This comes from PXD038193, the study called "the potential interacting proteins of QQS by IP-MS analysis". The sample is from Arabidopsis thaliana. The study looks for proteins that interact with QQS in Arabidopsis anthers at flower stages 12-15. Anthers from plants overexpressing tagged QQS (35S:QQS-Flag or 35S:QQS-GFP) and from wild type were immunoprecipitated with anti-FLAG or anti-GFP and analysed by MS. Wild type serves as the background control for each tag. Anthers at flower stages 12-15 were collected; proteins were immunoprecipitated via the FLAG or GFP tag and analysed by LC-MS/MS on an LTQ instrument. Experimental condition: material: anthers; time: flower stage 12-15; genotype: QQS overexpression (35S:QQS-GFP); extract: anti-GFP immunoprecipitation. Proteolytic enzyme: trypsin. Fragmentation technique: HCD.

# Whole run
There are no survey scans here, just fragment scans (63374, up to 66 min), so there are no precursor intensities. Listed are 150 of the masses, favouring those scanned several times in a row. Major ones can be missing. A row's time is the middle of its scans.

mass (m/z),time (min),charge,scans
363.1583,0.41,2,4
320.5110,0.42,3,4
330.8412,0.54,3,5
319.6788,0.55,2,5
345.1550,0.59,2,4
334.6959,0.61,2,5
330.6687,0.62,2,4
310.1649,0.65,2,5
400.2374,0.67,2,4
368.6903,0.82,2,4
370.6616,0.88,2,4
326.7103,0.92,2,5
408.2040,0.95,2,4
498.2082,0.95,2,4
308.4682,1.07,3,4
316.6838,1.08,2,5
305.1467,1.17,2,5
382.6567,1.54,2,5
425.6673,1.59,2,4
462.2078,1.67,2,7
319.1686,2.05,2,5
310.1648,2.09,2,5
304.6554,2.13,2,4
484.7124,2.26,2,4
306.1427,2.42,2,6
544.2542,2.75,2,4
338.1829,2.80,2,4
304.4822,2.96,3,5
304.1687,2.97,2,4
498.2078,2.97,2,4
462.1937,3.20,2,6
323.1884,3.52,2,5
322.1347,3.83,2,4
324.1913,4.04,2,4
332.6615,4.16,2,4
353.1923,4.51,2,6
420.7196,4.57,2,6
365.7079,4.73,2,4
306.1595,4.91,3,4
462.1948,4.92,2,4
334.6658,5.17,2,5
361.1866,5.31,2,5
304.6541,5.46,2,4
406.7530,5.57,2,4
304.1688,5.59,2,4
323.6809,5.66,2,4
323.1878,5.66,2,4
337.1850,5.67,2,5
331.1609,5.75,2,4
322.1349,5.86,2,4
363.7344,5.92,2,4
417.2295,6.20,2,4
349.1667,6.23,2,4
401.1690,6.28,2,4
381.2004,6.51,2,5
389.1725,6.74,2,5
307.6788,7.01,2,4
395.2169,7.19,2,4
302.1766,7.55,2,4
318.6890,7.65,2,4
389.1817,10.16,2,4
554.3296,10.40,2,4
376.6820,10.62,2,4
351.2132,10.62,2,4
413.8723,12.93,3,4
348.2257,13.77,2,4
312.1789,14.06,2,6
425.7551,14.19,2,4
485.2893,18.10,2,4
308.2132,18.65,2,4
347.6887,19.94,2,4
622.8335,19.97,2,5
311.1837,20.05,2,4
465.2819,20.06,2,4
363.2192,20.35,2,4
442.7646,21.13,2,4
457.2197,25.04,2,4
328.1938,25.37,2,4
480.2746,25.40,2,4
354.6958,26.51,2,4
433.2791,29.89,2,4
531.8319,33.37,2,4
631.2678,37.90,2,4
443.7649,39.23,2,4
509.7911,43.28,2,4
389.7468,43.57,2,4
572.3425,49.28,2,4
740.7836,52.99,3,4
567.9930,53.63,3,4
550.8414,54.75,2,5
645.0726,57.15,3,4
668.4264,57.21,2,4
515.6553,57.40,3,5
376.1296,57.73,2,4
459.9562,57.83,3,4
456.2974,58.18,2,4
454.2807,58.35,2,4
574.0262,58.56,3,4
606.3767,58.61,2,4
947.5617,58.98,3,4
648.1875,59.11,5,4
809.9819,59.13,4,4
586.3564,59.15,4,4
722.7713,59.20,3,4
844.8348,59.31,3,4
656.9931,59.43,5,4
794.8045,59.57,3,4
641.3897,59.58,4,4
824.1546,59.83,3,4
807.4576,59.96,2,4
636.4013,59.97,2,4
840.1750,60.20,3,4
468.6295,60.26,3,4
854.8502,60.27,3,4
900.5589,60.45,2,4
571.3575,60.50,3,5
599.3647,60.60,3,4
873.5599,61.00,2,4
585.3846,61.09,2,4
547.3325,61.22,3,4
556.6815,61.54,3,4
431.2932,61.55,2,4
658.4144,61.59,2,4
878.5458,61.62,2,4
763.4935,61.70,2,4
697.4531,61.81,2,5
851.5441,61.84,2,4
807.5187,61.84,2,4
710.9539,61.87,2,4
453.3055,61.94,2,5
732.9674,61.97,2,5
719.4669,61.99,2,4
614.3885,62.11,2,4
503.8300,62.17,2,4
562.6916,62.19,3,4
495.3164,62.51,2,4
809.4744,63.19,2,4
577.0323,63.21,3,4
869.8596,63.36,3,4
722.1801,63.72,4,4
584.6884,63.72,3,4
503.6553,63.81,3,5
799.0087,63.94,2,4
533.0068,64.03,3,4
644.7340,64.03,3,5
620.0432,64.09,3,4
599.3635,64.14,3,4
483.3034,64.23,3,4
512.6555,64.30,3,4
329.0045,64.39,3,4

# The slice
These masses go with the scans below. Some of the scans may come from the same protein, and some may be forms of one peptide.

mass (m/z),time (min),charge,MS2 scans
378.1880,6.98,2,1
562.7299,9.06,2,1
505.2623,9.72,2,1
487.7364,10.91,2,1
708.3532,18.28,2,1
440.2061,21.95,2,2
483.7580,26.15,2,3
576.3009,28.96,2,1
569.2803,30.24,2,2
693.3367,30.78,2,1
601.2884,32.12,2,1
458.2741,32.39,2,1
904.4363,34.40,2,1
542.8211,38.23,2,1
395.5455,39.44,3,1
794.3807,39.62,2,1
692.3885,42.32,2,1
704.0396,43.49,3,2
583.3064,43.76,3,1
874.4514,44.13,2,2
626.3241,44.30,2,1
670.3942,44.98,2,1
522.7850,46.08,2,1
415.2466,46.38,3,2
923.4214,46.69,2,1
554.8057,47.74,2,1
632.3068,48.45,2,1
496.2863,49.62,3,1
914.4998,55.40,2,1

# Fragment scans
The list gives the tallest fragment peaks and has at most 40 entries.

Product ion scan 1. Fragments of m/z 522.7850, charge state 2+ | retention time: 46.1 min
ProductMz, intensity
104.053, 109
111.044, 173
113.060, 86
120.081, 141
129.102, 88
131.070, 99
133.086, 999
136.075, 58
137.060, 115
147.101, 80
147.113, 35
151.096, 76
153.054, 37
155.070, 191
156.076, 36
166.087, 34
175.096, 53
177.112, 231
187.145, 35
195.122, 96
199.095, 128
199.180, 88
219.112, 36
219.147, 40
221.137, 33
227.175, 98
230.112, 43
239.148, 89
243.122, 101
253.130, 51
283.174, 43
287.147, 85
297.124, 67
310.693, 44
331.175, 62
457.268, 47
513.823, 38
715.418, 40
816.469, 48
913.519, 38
Possible peptides:
- MPTIQLWR [0.90]
Annotated peaks:
104.053 → imm M
457.268 → y7++
715.418 → y5
816.469 → y6
913.519 → y7

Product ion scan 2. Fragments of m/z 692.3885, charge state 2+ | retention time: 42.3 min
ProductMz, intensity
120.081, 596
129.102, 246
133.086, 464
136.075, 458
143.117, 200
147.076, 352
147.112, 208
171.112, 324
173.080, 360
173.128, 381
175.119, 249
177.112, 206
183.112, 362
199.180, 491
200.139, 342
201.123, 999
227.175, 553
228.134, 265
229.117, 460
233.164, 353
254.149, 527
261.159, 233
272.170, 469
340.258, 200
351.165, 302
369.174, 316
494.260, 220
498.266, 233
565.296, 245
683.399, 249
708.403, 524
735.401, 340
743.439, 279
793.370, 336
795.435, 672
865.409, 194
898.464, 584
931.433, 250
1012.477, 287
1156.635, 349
Possible peptides:
- FLNTLSPIPEPR [0.99]
Annotated peaks:
120.081 → imm F
175.119 → y1
233.164 → a2
261.159 → b2
272.170 → y2
498.266 → y4
708.403 → y6
795.435 → y7

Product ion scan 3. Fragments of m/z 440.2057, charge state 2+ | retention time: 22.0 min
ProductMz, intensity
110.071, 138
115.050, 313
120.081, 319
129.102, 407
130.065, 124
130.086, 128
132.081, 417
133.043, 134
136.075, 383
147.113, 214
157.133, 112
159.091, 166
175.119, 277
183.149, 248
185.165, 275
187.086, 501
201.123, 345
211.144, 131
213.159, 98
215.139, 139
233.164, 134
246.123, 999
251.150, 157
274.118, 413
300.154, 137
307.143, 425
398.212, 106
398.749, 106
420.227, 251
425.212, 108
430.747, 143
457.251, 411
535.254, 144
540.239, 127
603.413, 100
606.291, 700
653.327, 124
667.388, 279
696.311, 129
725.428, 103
Possible peptides:
- SWADLC(+57.02)K [0.99]
Annotated peaks:
129.102 → y1-H2O
130.086 → y1-NH3
133.043 → imm C(cam)
147.113 → y1
159.091 → imm W
246.123 → a2
274.118 → b2
300.154 → internal ADL
307.143 → y2
420.227 → y3
535.254 → y4
606.291 → y5

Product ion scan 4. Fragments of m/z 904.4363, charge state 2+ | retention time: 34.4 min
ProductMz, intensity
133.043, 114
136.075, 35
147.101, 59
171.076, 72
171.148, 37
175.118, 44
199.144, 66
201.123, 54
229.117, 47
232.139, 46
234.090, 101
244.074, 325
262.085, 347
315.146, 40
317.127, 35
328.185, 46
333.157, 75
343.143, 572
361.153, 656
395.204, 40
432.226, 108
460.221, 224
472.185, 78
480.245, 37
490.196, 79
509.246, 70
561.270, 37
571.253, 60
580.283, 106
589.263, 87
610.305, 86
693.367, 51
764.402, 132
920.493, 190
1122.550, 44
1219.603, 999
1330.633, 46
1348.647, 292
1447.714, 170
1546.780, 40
Possible peptides:
- C(+57.02)TVVEPSDGVALANYGR [0.99]
Annotated peaks:
133.043 → a1
136.075 → imm Y
171.148 → internal VV-CO
175.118 → y1
199.144 → internal VV
201.123 → internal TV
229.117 → internal VE
232.139 → y2
234.090 → a2
244.074 → b2-H2O
262.085 → b2
328.185 → internal VVE
333.157 → a3
343.143 → b3-H2O
361.153 → b3
395.204 → y3
432.226 → a4
460.221 → b4
509.246 → y4
561.270 → a5
571.253 → b5-H2O
580.283 → y5
589.263 → b5
610.305 → y12++
693.367 → y6
764.402 → y7
920.493 → y9
1122.550 → y11
1219.603 → y12
1330.633 → y13-H2O
1348.647 → y13
1447.714 → y14
1546.780 → y15

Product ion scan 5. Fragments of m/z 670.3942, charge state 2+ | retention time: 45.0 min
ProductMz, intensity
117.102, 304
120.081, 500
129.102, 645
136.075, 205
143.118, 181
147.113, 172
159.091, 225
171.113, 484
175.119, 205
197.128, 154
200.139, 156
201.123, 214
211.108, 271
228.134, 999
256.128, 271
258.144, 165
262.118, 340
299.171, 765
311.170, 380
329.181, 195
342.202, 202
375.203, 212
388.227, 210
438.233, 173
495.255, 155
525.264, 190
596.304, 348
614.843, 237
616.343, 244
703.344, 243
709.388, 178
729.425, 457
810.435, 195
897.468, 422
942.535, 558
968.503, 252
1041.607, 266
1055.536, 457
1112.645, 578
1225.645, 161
Possible peptides:
- VQAVNVLLDNVR [0.90]
Annotated peaks:
175.119 → y1
200.139 → a2
211.108 → b2-NH3
228.134 → b2
299.171 → b3
342.202 → internal LLD
388.227 → y3
495.255 → b5-NH3
616.343 → y5
729.425 → y6
942.535 → y8
1041.607 → y9
1112.645 → y10

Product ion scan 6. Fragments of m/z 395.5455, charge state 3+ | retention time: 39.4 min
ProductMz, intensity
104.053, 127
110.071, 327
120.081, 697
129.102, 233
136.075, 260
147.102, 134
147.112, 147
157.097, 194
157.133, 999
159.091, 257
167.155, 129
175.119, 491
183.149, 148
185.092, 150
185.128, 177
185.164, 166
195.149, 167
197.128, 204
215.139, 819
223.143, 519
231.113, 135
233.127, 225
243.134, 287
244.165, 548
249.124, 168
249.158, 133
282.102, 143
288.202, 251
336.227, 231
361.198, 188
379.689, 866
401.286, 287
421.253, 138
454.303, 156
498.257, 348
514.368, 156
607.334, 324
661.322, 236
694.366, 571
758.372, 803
Possible peptides:
- ALEIPYHWR [0.99]
Annotated peaks:
110.071 → imm H
136.075 → imm Y
157.133 → a2
159.091 → imm W
175.119 → y1
185.128 → b2
361.198 → y2
379.689 → y5++
498.257 → y3
661.322 → y4
758.372 → y5

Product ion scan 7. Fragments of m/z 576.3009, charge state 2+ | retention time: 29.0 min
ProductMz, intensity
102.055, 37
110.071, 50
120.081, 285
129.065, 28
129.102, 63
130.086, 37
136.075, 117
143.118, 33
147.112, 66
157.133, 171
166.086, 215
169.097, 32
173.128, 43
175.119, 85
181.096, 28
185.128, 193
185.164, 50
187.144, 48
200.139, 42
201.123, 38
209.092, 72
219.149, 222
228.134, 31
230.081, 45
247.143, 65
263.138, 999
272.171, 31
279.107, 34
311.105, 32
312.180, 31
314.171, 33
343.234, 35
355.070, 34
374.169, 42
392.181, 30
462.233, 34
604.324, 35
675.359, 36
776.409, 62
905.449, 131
Possible peptides:
- FVETAMNLAR [0.99]
Annotated peaks:
102.055 → imm E
120.081 → imm F
175.119 → y1
219.149 → a2
247.143 → b2
604.324 → y5
675.359 → y6
776.409 → y7
905.449 → y8

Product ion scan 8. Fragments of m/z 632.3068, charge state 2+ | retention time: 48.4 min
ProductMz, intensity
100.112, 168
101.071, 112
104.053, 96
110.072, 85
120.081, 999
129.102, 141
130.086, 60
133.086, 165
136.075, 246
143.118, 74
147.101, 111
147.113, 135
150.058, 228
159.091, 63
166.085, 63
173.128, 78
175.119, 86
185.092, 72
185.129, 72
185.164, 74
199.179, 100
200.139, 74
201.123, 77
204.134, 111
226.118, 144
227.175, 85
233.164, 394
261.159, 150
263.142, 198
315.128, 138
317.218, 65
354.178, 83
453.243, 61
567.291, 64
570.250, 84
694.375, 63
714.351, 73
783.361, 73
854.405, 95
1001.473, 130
Possible peptides:
- TDPQGAVNFALM [0.80]
- something else [0.20]
Annotated peaks:
101.071 → imm Q
104.053 → imm M
120.081 → imm F
150.058 → y1
263.142 → y2
354.178 → internal PQGA
453.243 → internal PQGAV
567.291 → internal PQGAVN
570.250 → b6
783.361 → b8
1001.473 → b10

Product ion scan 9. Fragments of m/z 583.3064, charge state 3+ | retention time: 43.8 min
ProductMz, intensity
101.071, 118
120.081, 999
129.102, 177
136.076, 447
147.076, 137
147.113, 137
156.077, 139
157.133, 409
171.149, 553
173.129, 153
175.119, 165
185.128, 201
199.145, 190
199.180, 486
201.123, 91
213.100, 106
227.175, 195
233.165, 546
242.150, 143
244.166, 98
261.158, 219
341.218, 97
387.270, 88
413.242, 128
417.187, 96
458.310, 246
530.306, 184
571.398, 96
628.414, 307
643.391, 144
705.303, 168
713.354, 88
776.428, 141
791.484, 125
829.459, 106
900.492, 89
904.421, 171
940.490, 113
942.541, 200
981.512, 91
Possible peptides:
- ALSDAADQANYGLAVLR [0.90]
Annotated peaks:
101.071 → imm Q
136.076 → imm Y
157.133 → a2
175.119 → y1
185.128 → b2
242.150 → internal GLA
244.166 → a3
341.218 → internal GLAV
387.270 → y3
458.310 → y4
571.398 → y5
628.414 → y6
791.484 → y7

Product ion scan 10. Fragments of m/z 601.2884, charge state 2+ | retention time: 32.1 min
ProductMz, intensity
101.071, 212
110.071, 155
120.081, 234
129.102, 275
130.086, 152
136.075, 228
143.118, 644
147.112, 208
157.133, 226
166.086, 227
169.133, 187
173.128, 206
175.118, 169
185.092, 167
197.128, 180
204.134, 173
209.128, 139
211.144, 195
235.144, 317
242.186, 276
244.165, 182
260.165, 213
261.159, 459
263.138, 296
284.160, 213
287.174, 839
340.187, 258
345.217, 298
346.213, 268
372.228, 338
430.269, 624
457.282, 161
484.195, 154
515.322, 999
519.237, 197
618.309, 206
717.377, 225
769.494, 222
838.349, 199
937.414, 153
Possible peptides:
- SHQMPEQVVF [0.70]
- something else [0.30]
Annotated peaks:
101.071 → imm Q
110.071 → imm H
120.081 → imm F
166.086 → y1
346.213 → y3-H2O
484.195 → b4
838.349 → b7
937.414 → b8

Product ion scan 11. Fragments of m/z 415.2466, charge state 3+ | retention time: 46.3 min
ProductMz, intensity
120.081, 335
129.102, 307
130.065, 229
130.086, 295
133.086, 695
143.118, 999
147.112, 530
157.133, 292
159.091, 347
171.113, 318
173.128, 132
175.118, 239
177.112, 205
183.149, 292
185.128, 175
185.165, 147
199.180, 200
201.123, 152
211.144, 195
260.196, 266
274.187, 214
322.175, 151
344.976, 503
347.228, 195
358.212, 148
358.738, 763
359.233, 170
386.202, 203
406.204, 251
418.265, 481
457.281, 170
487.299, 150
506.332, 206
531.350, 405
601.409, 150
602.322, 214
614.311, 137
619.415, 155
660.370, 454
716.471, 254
Possible peptides:
- LGSQLDVLASIK [0.99]
Annotated peaks:
129.102 → y1-H2O
130.086 → y1-NH3
143.118 → a2
147.112 → y1
171.113 → b2
201.123 → y4-NH3++
260.196 → y2
347.228 → y3
386.202 → b4
418.265 → y4
531.350 → y5
614.311 → b6

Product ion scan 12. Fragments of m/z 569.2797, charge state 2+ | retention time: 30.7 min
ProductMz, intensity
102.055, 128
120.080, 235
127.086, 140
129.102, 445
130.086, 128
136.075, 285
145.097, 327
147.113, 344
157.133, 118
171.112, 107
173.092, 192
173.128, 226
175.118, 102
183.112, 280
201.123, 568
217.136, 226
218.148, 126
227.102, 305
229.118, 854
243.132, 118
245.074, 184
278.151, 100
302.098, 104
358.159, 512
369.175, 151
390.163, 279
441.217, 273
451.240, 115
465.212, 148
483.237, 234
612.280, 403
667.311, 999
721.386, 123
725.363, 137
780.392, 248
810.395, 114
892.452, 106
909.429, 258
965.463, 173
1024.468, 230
Possible peptides:
- LDELPEYMK [0.99]
Annotated peaks:
102.055 → imm E
129.102 → y1-H2O
130.086 → y1-NH3
136.075 → imm Y
147.113 → y1
201.123 → a2
227.102 → internal PE
229.118 → b2
243.132 → internal EL
245.074 → internal DE
278.151 → y2
358.159 → b3
390.163 → internal PEY
441.217 → y3
667.311 → y5
780.392 → y6
909.429 → y7
1024.468 → y8

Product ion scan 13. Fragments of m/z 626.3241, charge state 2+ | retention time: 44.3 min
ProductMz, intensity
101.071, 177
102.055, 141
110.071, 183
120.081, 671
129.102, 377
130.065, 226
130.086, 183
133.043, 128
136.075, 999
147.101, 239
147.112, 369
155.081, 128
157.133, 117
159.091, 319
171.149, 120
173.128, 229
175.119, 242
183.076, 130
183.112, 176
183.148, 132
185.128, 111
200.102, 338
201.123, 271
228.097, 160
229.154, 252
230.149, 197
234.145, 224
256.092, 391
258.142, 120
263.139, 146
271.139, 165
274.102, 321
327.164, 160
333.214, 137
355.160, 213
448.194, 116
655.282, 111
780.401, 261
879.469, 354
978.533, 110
Possible peptides:
- DGTVVNFWVSK [0.99]
Annotated peaks:
120.081 → imm F
129.102 → y1-H2O
130.086 → y1-NH3
147.112 → y1
159.091 → imm W
234.145 → y2
256.092 → b3-H2O
258.142 → internal GTV
274.102 → b3
333.214 → y3
355.160 → b4-H2O
448.194 → internal NFW
780.401 → y6
879.469 → y7
978.533 → y8

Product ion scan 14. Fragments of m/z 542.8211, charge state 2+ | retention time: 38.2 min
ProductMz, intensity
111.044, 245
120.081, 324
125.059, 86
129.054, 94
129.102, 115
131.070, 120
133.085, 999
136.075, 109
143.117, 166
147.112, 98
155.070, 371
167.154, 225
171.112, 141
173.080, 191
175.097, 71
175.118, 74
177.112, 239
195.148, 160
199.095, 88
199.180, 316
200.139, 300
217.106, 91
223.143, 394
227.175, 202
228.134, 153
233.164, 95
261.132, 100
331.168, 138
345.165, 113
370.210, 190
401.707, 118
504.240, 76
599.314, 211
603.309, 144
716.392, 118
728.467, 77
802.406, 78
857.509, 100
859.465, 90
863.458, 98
Possible peptides:
- NLELAVNLAK [0.65]
- something else [0.35]
Annotated peaks:
129.102 → y1-H2O
147.112 → y1
200.139 → a2
228.134 → b2
728.467 → y7
857.509 → y8

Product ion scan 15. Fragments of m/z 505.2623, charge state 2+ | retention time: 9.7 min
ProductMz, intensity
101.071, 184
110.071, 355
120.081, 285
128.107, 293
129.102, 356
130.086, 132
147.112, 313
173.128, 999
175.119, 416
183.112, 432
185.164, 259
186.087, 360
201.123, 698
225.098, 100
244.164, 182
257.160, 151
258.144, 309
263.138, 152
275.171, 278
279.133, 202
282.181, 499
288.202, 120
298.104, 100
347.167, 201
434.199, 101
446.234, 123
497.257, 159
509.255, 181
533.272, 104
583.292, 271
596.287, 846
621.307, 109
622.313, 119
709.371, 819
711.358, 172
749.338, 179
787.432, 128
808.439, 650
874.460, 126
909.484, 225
Possible peptides:
- ANLQHVGDR [0.99]
Annotated peaks:
101.071 → imm Q
110.071 → imm H
175.119 → y1
186.087 → b2
347.167 → y3
446.234 → y4
583.292 → y5
711.358 → y6

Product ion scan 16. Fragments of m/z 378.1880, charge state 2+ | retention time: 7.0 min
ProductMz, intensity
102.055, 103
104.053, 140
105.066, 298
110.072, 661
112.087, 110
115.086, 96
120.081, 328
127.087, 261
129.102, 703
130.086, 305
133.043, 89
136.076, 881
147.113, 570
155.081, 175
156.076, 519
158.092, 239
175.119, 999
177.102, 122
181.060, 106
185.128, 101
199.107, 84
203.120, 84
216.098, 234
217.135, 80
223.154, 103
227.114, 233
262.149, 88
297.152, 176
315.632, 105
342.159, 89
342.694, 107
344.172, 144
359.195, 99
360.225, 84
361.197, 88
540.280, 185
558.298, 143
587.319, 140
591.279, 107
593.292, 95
Possible peptides:
- SQALEAH [0.80]
- something else [0.20]
Annotated peaks:
102.055 → imm E
110.072 → imm H
156.076 → y1
216.098 → b2
227.114 → y2
540.280 → y5

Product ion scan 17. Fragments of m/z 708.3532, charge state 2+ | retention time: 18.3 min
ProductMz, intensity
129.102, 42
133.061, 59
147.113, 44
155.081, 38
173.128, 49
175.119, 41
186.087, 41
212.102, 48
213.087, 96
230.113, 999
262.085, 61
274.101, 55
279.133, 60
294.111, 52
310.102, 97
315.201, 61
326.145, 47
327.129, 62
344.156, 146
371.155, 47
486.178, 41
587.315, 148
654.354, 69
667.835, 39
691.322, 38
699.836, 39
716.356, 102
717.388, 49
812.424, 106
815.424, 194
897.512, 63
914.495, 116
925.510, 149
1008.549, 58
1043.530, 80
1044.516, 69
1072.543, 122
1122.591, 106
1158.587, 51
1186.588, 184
Possible peptides:
- RPITADSALM(+15.99)NPN [0.99]
Annotated peaks:
133.061 → y1
212.102 → y2-H2O
213.087 → y2-NH3
230.113 → y2
262.085 → internal M(+15.99)N
274.101 → internal ADS
326.145 → y3-H2O
327.129 → y3-NH3
344.156 → y3
654.354 → b6
699.836 → precursor-NH3++
812.424 → b8
897.512 → a9
925.510 → b9
1008.549 → b10-CH4SO
1072.543 → b10
1122.591 → b11-CH4SO
1158.587 → a11
1186.588 → b11

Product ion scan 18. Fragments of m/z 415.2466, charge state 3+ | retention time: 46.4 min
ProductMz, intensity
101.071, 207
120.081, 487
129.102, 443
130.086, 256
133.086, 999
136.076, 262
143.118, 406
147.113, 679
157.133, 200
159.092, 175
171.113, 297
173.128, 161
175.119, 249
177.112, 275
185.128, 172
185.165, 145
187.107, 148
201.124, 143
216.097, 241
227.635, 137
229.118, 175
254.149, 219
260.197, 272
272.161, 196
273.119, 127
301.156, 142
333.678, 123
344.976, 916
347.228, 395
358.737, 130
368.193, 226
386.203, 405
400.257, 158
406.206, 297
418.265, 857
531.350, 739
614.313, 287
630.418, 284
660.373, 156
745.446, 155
Same precursor as scan 11 and at about the same time. Shared peaks include that scan's b2, b4, b6, y1, y2, y3, y4 and y5.
Possible peptides:
- LGSQLDVLASIK [0.99]
Annotated peaks:
101.071 → imm Q
129.102 → y1-H2O
130.086 → y1-NH3
143.118 → a2
147.113 → y1
157.133 → internal LA-CO
171.113 → b2
185.128 → internal LA
201.124 → y4-NH3++
216.097 → internal SQ
229.118 → internal LD
254.149 → internal LAS-H2O
260.197 → y2
272.161 → internal LAS
273.119 → internal GSQ
347.228 → y3
368.193 → b4-H2O
386.203 → b4
400.257 → y4-H2O
418.265 → y4
531.350 → y5
614.313 → b6
630.418 → y6
745.446 → y7

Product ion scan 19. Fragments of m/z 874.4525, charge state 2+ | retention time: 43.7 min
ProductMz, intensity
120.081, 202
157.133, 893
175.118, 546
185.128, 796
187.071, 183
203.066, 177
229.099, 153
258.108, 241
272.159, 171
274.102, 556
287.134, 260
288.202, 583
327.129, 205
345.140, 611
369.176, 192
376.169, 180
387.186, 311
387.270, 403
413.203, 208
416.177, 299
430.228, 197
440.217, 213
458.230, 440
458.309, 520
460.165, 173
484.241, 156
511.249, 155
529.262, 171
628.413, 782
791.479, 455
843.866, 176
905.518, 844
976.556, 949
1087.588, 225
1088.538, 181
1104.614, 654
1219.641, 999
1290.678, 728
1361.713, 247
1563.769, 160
Same neutral mass as scan 9, in a different charge state and at about the same time. Recurring here: that scan's b2, y1, y3, y4, y6 and y7.
Possible peptides:
- ALSDAADQANYGLAVLR [0.99]
Annotated peaks:
157.133 → a2
175.118 → y1
185.128 → b2
187.071 → internal DA
203.066 → internal SD
258.108 → internal DAA
272.159 → b3
274.102 → internal SDA
288.202 → y2
345.140 → internal SDAA
369.176 → b4-H2O
387.186 → b4
387.270 → y3
440.217 → b5-H2O
458.309 → y4
511.249 → b6-H2O
529.262 → b6
628.413 → y6
791.479 → y7
905.518 → y8
976.556 → y9
1087.588 → y10-NH3
1104.614 → y10
1219.641 → y11
1290.678 → y12
1361.713 → y13
1563.769 → y15

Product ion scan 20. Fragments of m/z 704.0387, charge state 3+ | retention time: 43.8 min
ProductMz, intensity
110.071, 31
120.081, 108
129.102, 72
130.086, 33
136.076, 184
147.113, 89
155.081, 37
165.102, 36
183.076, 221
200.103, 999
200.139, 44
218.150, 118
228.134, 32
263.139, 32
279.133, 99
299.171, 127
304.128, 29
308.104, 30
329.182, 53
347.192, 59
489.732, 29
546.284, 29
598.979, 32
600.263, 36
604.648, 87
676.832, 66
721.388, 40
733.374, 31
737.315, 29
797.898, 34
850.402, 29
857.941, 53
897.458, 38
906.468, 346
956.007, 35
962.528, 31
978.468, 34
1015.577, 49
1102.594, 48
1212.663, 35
Possible peptides:
- AQVPGTTQDHLQIFNIEAK [0.99]
Annotated peaks:
110.071 → imm H
120.081 → imm F
129.102 → y1-H2O
130.086 → y1-NH3
147.113 → y1
155.081 → internal PG
183.076 → b2-NH3
200.103 → b2
200.139 → y2-H2O
218.150 → y2
228.134 → internal QV
299.171 → b3
329.182 → y3-H2O
347.192 → y3
600.263 → internal PGTTQD
604.648 → y16+++
721.388 → y6
857.941 → y15++
897.458 → y16-H2O++
906.468 → y16++
956.007 → y17++
962.528 → y8
1212.663 → y10

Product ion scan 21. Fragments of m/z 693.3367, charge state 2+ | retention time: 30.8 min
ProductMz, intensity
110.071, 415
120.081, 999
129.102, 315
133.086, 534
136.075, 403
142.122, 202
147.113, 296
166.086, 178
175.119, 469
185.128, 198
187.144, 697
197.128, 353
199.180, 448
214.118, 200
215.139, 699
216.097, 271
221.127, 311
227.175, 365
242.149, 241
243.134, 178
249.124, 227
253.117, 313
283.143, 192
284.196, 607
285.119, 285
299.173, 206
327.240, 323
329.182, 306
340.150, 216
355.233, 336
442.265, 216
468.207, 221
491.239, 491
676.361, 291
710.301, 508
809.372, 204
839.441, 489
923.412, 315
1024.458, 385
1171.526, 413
Possible peptides:
- ITFTNVTMESDK [0.99]
Annotated peaks:
120.081 → imm F
129.102 → y1-H2O
147.113 → y1
187.144 → a2
197.128 → b2-H2O
215.139 → b2
676.361 → b6
710.301 → y6
809.372 → y7
923.412 → y8
1024.458 → y9
1171.526 → y10

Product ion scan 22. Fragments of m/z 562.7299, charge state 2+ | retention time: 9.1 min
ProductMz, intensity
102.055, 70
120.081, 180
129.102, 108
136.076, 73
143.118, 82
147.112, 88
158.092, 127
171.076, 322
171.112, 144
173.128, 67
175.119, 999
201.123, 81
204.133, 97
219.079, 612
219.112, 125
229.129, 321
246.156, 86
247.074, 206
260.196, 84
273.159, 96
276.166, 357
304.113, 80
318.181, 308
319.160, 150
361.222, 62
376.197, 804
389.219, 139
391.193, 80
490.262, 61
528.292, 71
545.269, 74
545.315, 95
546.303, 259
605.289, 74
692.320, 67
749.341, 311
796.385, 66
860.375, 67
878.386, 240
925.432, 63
Possible peptides:
- DMEGSDVDTR [0.99]
Annotated peaks:
102.055 → imm E
158.092 → y1-NH3
175.119 → y1
219.079 → a2
247.074 → b2
276.166 → y2
391.193 → y3
490.262 → y4
605.289 → y5
692.320 → y6
749.341 → y7
860.375 → y8-H2O
878.386 → y8

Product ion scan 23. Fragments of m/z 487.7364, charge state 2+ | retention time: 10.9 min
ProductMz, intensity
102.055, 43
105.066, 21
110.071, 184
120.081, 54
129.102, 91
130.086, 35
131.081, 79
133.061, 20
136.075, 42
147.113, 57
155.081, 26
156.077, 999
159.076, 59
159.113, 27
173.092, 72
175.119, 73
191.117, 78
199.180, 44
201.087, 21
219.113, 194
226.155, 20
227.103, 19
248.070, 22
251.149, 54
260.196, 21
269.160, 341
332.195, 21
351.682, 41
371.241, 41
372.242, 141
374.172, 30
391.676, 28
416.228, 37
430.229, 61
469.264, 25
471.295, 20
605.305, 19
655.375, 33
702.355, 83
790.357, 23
Possible peptides:
- SANPSANWK [0.80]
- something else [0.20]
Annotated peaks:
129.102 → y1-H2O
130.086 → y1-NH3
131.081 → a2
147.113 → y1
159.076 → b2
351.682 → y6++
605.305 → y5
702.355 → y6

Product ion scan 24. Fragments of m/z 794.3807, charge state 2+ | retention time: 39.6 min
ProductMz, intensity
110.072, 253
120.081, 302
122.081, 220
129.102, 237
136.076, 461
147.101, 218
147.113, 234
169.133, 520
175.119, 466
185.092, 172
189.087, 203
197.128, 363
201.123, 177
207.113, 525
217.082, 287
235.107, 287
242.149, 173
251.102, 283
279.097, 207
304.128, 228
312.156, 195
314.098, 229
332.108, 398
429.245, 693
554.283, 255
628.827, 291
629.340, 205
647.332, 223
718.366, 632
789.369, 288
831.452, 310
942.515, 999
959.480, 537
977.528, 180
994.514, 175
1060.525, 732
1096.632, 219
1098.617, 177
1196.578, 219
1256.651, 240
Possible peptides:
- SEDPVTGIEENLER [0.90]
Annotated peaks:
175.119 → y1
189.087 → a2
217.082 → b2
312.156 → internal DPV
314.098 → b3-H2O
332.108 → b3
628.827 → y11++
789.369 → y6
959.480 → y8
1060.525 → y9
1256.651 → y11

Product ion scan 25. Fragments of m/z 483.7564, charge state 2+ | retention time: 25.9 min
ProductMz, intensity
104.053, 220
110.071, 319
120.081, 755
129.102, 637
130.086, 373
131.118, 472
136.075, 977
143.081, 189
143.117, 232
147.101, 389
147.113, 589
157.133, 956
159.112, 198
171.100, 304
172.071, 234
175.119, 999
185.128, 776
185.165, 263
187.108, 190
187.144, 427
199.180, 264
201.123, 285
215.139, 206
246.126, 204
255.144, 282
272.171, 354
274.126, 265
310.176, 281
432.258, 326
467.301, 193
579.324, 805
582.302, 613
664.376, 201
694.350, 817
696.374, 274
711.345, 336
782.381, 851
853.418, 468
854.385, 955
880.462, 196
Possible peptides:
- LAAEFYPR [0.99]
Annotated peaks:
120.081 → imm F
136.075 → imm Y
143.081 → internal AA
157.133 → a2
175.119 → y1
185.128 → b2
255.144 → y2-NH3
272.171 → y2
582.302 → y4
711.345 → y5
782.381 → y6
853.418 → y7

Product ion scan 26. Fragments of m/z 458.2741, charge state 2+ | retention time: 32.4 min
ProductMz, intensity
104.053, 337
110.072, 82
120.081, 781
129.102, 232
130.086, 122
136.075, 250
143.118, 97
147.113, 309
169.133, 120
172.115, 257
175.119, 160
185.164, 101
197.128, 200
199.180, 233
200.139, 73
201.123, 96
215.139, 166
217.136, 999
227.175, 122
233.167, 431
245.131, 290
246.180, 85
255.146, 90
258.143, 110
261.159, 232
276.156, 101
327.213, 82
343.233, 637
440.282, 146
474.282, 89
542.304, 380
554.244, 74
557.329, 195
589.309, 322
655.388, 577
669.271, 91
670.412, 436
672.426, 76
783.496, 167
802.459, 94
Possible peptides:
- LFLGNVPR [0.90]
- MLIVDPVK picked at isotope +1 [0.05]
The fragments do not clearly separate these candidates.
Annotated peaks for the first candidate:
120.081 → imm F
175.119 → y1
233.167 → a2
255.146 → y2-NH3
261.159 → b2
542.304 → y5
655.388 → y6
802.459 → y7
Another precursor seems to contribute: RIGFDLDYDEK, charge 3, m/z 457.56; its peaks: y1 147.113, y2 276.156, b3 327.213, b4 474.282, y4 554.244, b5 589.309, y5 669.271

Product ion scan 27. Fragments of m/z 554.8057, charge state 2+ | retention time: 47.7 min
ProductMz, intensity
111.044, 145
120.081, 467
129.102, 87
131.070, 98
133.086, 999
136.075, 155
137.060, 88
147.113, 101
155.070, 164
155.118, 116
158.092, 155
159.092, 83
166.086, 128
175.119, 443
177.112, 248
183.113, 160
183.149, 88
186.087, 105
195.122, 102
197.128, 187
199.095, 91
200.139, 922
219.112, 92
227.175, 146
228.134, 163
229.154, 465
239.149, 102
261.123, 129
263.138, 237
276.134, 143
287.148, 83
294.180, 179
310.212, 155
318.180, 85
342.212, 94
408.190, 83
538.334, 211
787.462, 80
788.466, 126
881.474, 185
Possible peptides:
- NIDVIPYFK [0.90]
Annotated peaks:
120.081 → imm F
129.102 → y1-H2O
136.075 → imm Y
147.113 → y1
200.139 → a2
228.134 → b2
294.180 → y2
310.212 → internal VIP
408.190 → internal PYF
881.474 → y7

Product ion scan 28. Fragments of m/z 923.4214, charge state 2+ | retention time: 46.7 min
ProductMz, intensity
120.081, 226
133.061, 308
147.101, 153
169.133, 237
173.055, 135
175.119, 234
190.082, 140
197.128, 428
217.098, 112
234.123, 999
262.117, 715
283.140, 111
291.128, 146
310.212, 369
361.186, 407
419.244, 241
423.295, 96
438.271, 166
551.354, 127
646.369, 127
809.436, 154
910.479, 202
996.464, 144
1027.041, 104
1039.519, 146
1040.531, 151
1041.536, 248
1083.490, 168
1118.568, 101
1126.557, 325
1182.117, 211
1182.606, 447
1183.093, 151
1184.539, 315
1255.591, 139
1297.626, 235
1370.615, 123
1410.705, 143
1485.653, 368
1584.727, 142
Possible peptides:
- NFVDDESETYNIMLR [0.99]
Annotated peaks:
120.081 → imm F
175.119 → y1
234.123 → a2
262.117 → b2
361.186 → b3
419.244 → y3
646.369 → y5
809.436 → y6
910.479 → y7
1039.519 → y8
1040.531 → y8 isotope
1126.557 → y9
1255.591 → y10
1370.615 → y11
1485.653 → y12
1584.727 → y13

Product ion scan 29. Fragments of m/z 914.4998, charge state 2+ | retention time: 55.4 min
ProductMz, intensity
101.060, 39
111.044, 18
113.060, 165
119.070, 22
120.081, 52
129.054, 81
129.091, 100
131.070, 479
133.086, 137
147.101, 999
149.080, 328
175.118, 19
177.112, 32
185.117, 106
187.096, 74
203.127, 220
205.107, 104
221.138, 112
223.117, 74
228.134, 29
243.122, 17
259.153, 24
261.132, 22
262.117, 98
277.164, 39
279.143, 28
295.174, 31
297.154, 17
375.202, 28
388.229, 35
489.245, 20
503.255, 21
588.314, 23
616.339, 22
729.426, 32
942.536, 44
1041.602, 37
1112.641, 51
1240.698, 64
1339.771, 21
Relative to scan 5, this peptide measures about 488.21 Da heavier. The peaks in common include that scan's y1, y3, y5, y6, y8, y9 and y10.
Possible peptides:
- FNLNVQAVNVLLDNVR [0.90]
Annotated peaks:
120.081 → imm F
175.118 → y1
262.117 → b2
375.202 → b3
388.229 → y3
489.245 → b4
503.255 → y4
588.314 → b5
616.339 → y5
729.426 → y6
942.536 → y8
1041.602 → y9
1112.641 → y10
1240.698 → y11
1339.771 → y12

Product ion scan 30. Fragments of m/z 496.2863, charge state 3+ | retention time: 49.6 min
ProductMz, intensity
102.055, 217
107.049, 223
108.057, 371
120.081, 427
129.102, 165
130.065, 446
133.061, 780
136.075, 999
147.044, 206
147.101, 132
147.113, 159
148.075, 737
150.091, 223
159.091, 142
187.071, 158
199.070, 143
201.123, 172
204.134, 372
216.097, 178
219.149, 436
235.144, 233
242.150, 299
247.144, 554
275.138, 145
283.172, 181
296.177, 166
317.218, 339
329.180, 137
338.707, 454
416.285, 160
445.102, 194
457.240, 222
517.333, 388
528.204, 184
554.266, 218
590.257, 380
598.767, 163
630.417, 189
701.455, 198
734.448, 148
Possible peptides:
- IQSQLSEALTVIGK [0.99]
Annotated peaks:
102.055 → imm E
129.102 → y1-H2O
147.113 → y1
204.134 → y2
242.150 → b2
317.218 → y3
329.180 → b3
416.285 → y4
457.240 → b4
517.333 → y5
630.417 → y6
701.455 → y7

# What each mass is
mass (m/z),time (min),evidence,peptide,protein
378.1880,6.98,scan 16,SQALEAH (uncertain),"CHC2 (or a close relative), if the peptide is right"
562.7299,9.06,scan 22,DMEGSDVDTR,CAS
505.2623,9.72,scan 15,ANLQHVGDR,CHC2 (or a close relative)
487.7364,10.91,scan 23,SANPSANWK (uncertain),"CAS, if the peptide is right"
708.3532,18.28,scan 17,RPITADSALM(+15.99)NPN,CHC2 (or a close relative)
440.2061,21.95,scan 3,SWADLC(+57.02)K,TPS24
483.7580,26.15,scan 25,LAAEFYPR,WCRKC2
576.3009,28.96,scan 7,FVETAMNLAR,TPS24
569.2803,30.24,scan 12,LDELPEYMK,TPS24
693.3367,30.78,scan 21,ITFTNVTMESDK,CHC2 (or a close relative)
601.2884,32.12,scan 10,SHQMPEQVVF (uncertain),"CHC2, if the peptide is right"
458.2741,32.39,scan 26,LFLGNVPR,RRM domain-containing protein (A0A5S9XK88)
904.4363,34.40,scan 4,C(+57.02)TVVEPSDGVALANYGR,Tetratricopeptide repeat (TPR)-like superfamily protein (A0A654E862)
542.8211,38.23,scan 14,NLELAVNLAK (uncertain),"CHC2 (or a close relative), if the peptide is right"
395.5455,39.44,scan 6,ALEIPYHWR,TPS24
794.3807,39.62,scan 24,SEDPVTGIEENLER,Tetratricopeptide repeat (TPR)-like superfamily protein (A0A654E862)
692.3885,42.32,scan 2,FLNTLSPIPEPR,CAS
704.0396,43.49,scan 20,AQVPGTTQDHLQIFNIEAK,CHC2 (or a close relative)
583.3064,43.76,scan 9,ALSDAADQANYGLAVLR,CAS
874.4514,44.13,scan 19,ALSDAADQANYGLAVLR,CAS
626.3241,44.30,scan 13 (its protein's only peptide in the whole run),DGTVVNFWVSK,hypothetical protein (A0A7G2E5P7) (rests on one peptide)
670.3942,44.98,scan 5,VQAVNVLLDNVR,CHC2 (or a close relative)
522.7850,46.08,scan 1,MPTIQLWR,WCRKC2
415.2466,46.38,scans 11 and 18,LGSQLDVLASIK,RPL13AB
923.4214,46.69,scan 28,NFVDDESETYNIMLR,TPS24
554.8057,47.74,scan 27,NIDVIPYFK,TPS24
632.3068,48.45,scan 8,TDPQGAVNFALM (uncertain),"CHC2 (or a close relative), if the peptide is right"
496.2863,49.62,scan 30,IQSQLSEALTVIGK,CAS
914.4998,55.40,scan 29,FNLNVQAVNVLLDNVR,CHC2 (or a close relative)

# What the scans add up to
- Scans 1 and 25: 2 peptides of Thioredoxin-like 3-2, chloroplastic (WCRKC2, Q8VZT6). These scans cover residues 123-130 and 154-161 of its 192 residues.
- Scans 2, 9, 19, 22 and 30: 4 peptides of Exportin-2 (CAS, Q9ZPY7). These scans cover residues 15-26, 32-48, 109-122 and 380-389 of its 972 residues. Scan 23 may belong here too.
- Scans 3, 6, 7, 12, 27 and 28: 6 peptides of Beta-myrcene/(E)-beta-ocimene synthase 2, chloroplastic (TPS24, Q9LRZ6). These scans cover residues 217-231, 237-245, 371-379, 401-409, 411-417 and 554-563 of its 598 residues.
- Scans 4 and 24: 2 peptides of Tetratricopeptide repeat (TPR)-like superfamily protein (AN1_LOCUS497, A0A654E862). These scans cover residues 20-33 and 162-178 of its 315 residues.
- Scans 5, 15, 17, 20, 21 and 29: 6 peptides of Clathrin heavy chain 2 (CHC2, Q0WLB5). These scans cover residues 26-37, 64-76, 84-102, 1089-1104 and 1210-1218 of its 1703 residues. Each could also come from a close relative. Scans 8, 10, 14 and 16 may belong here too.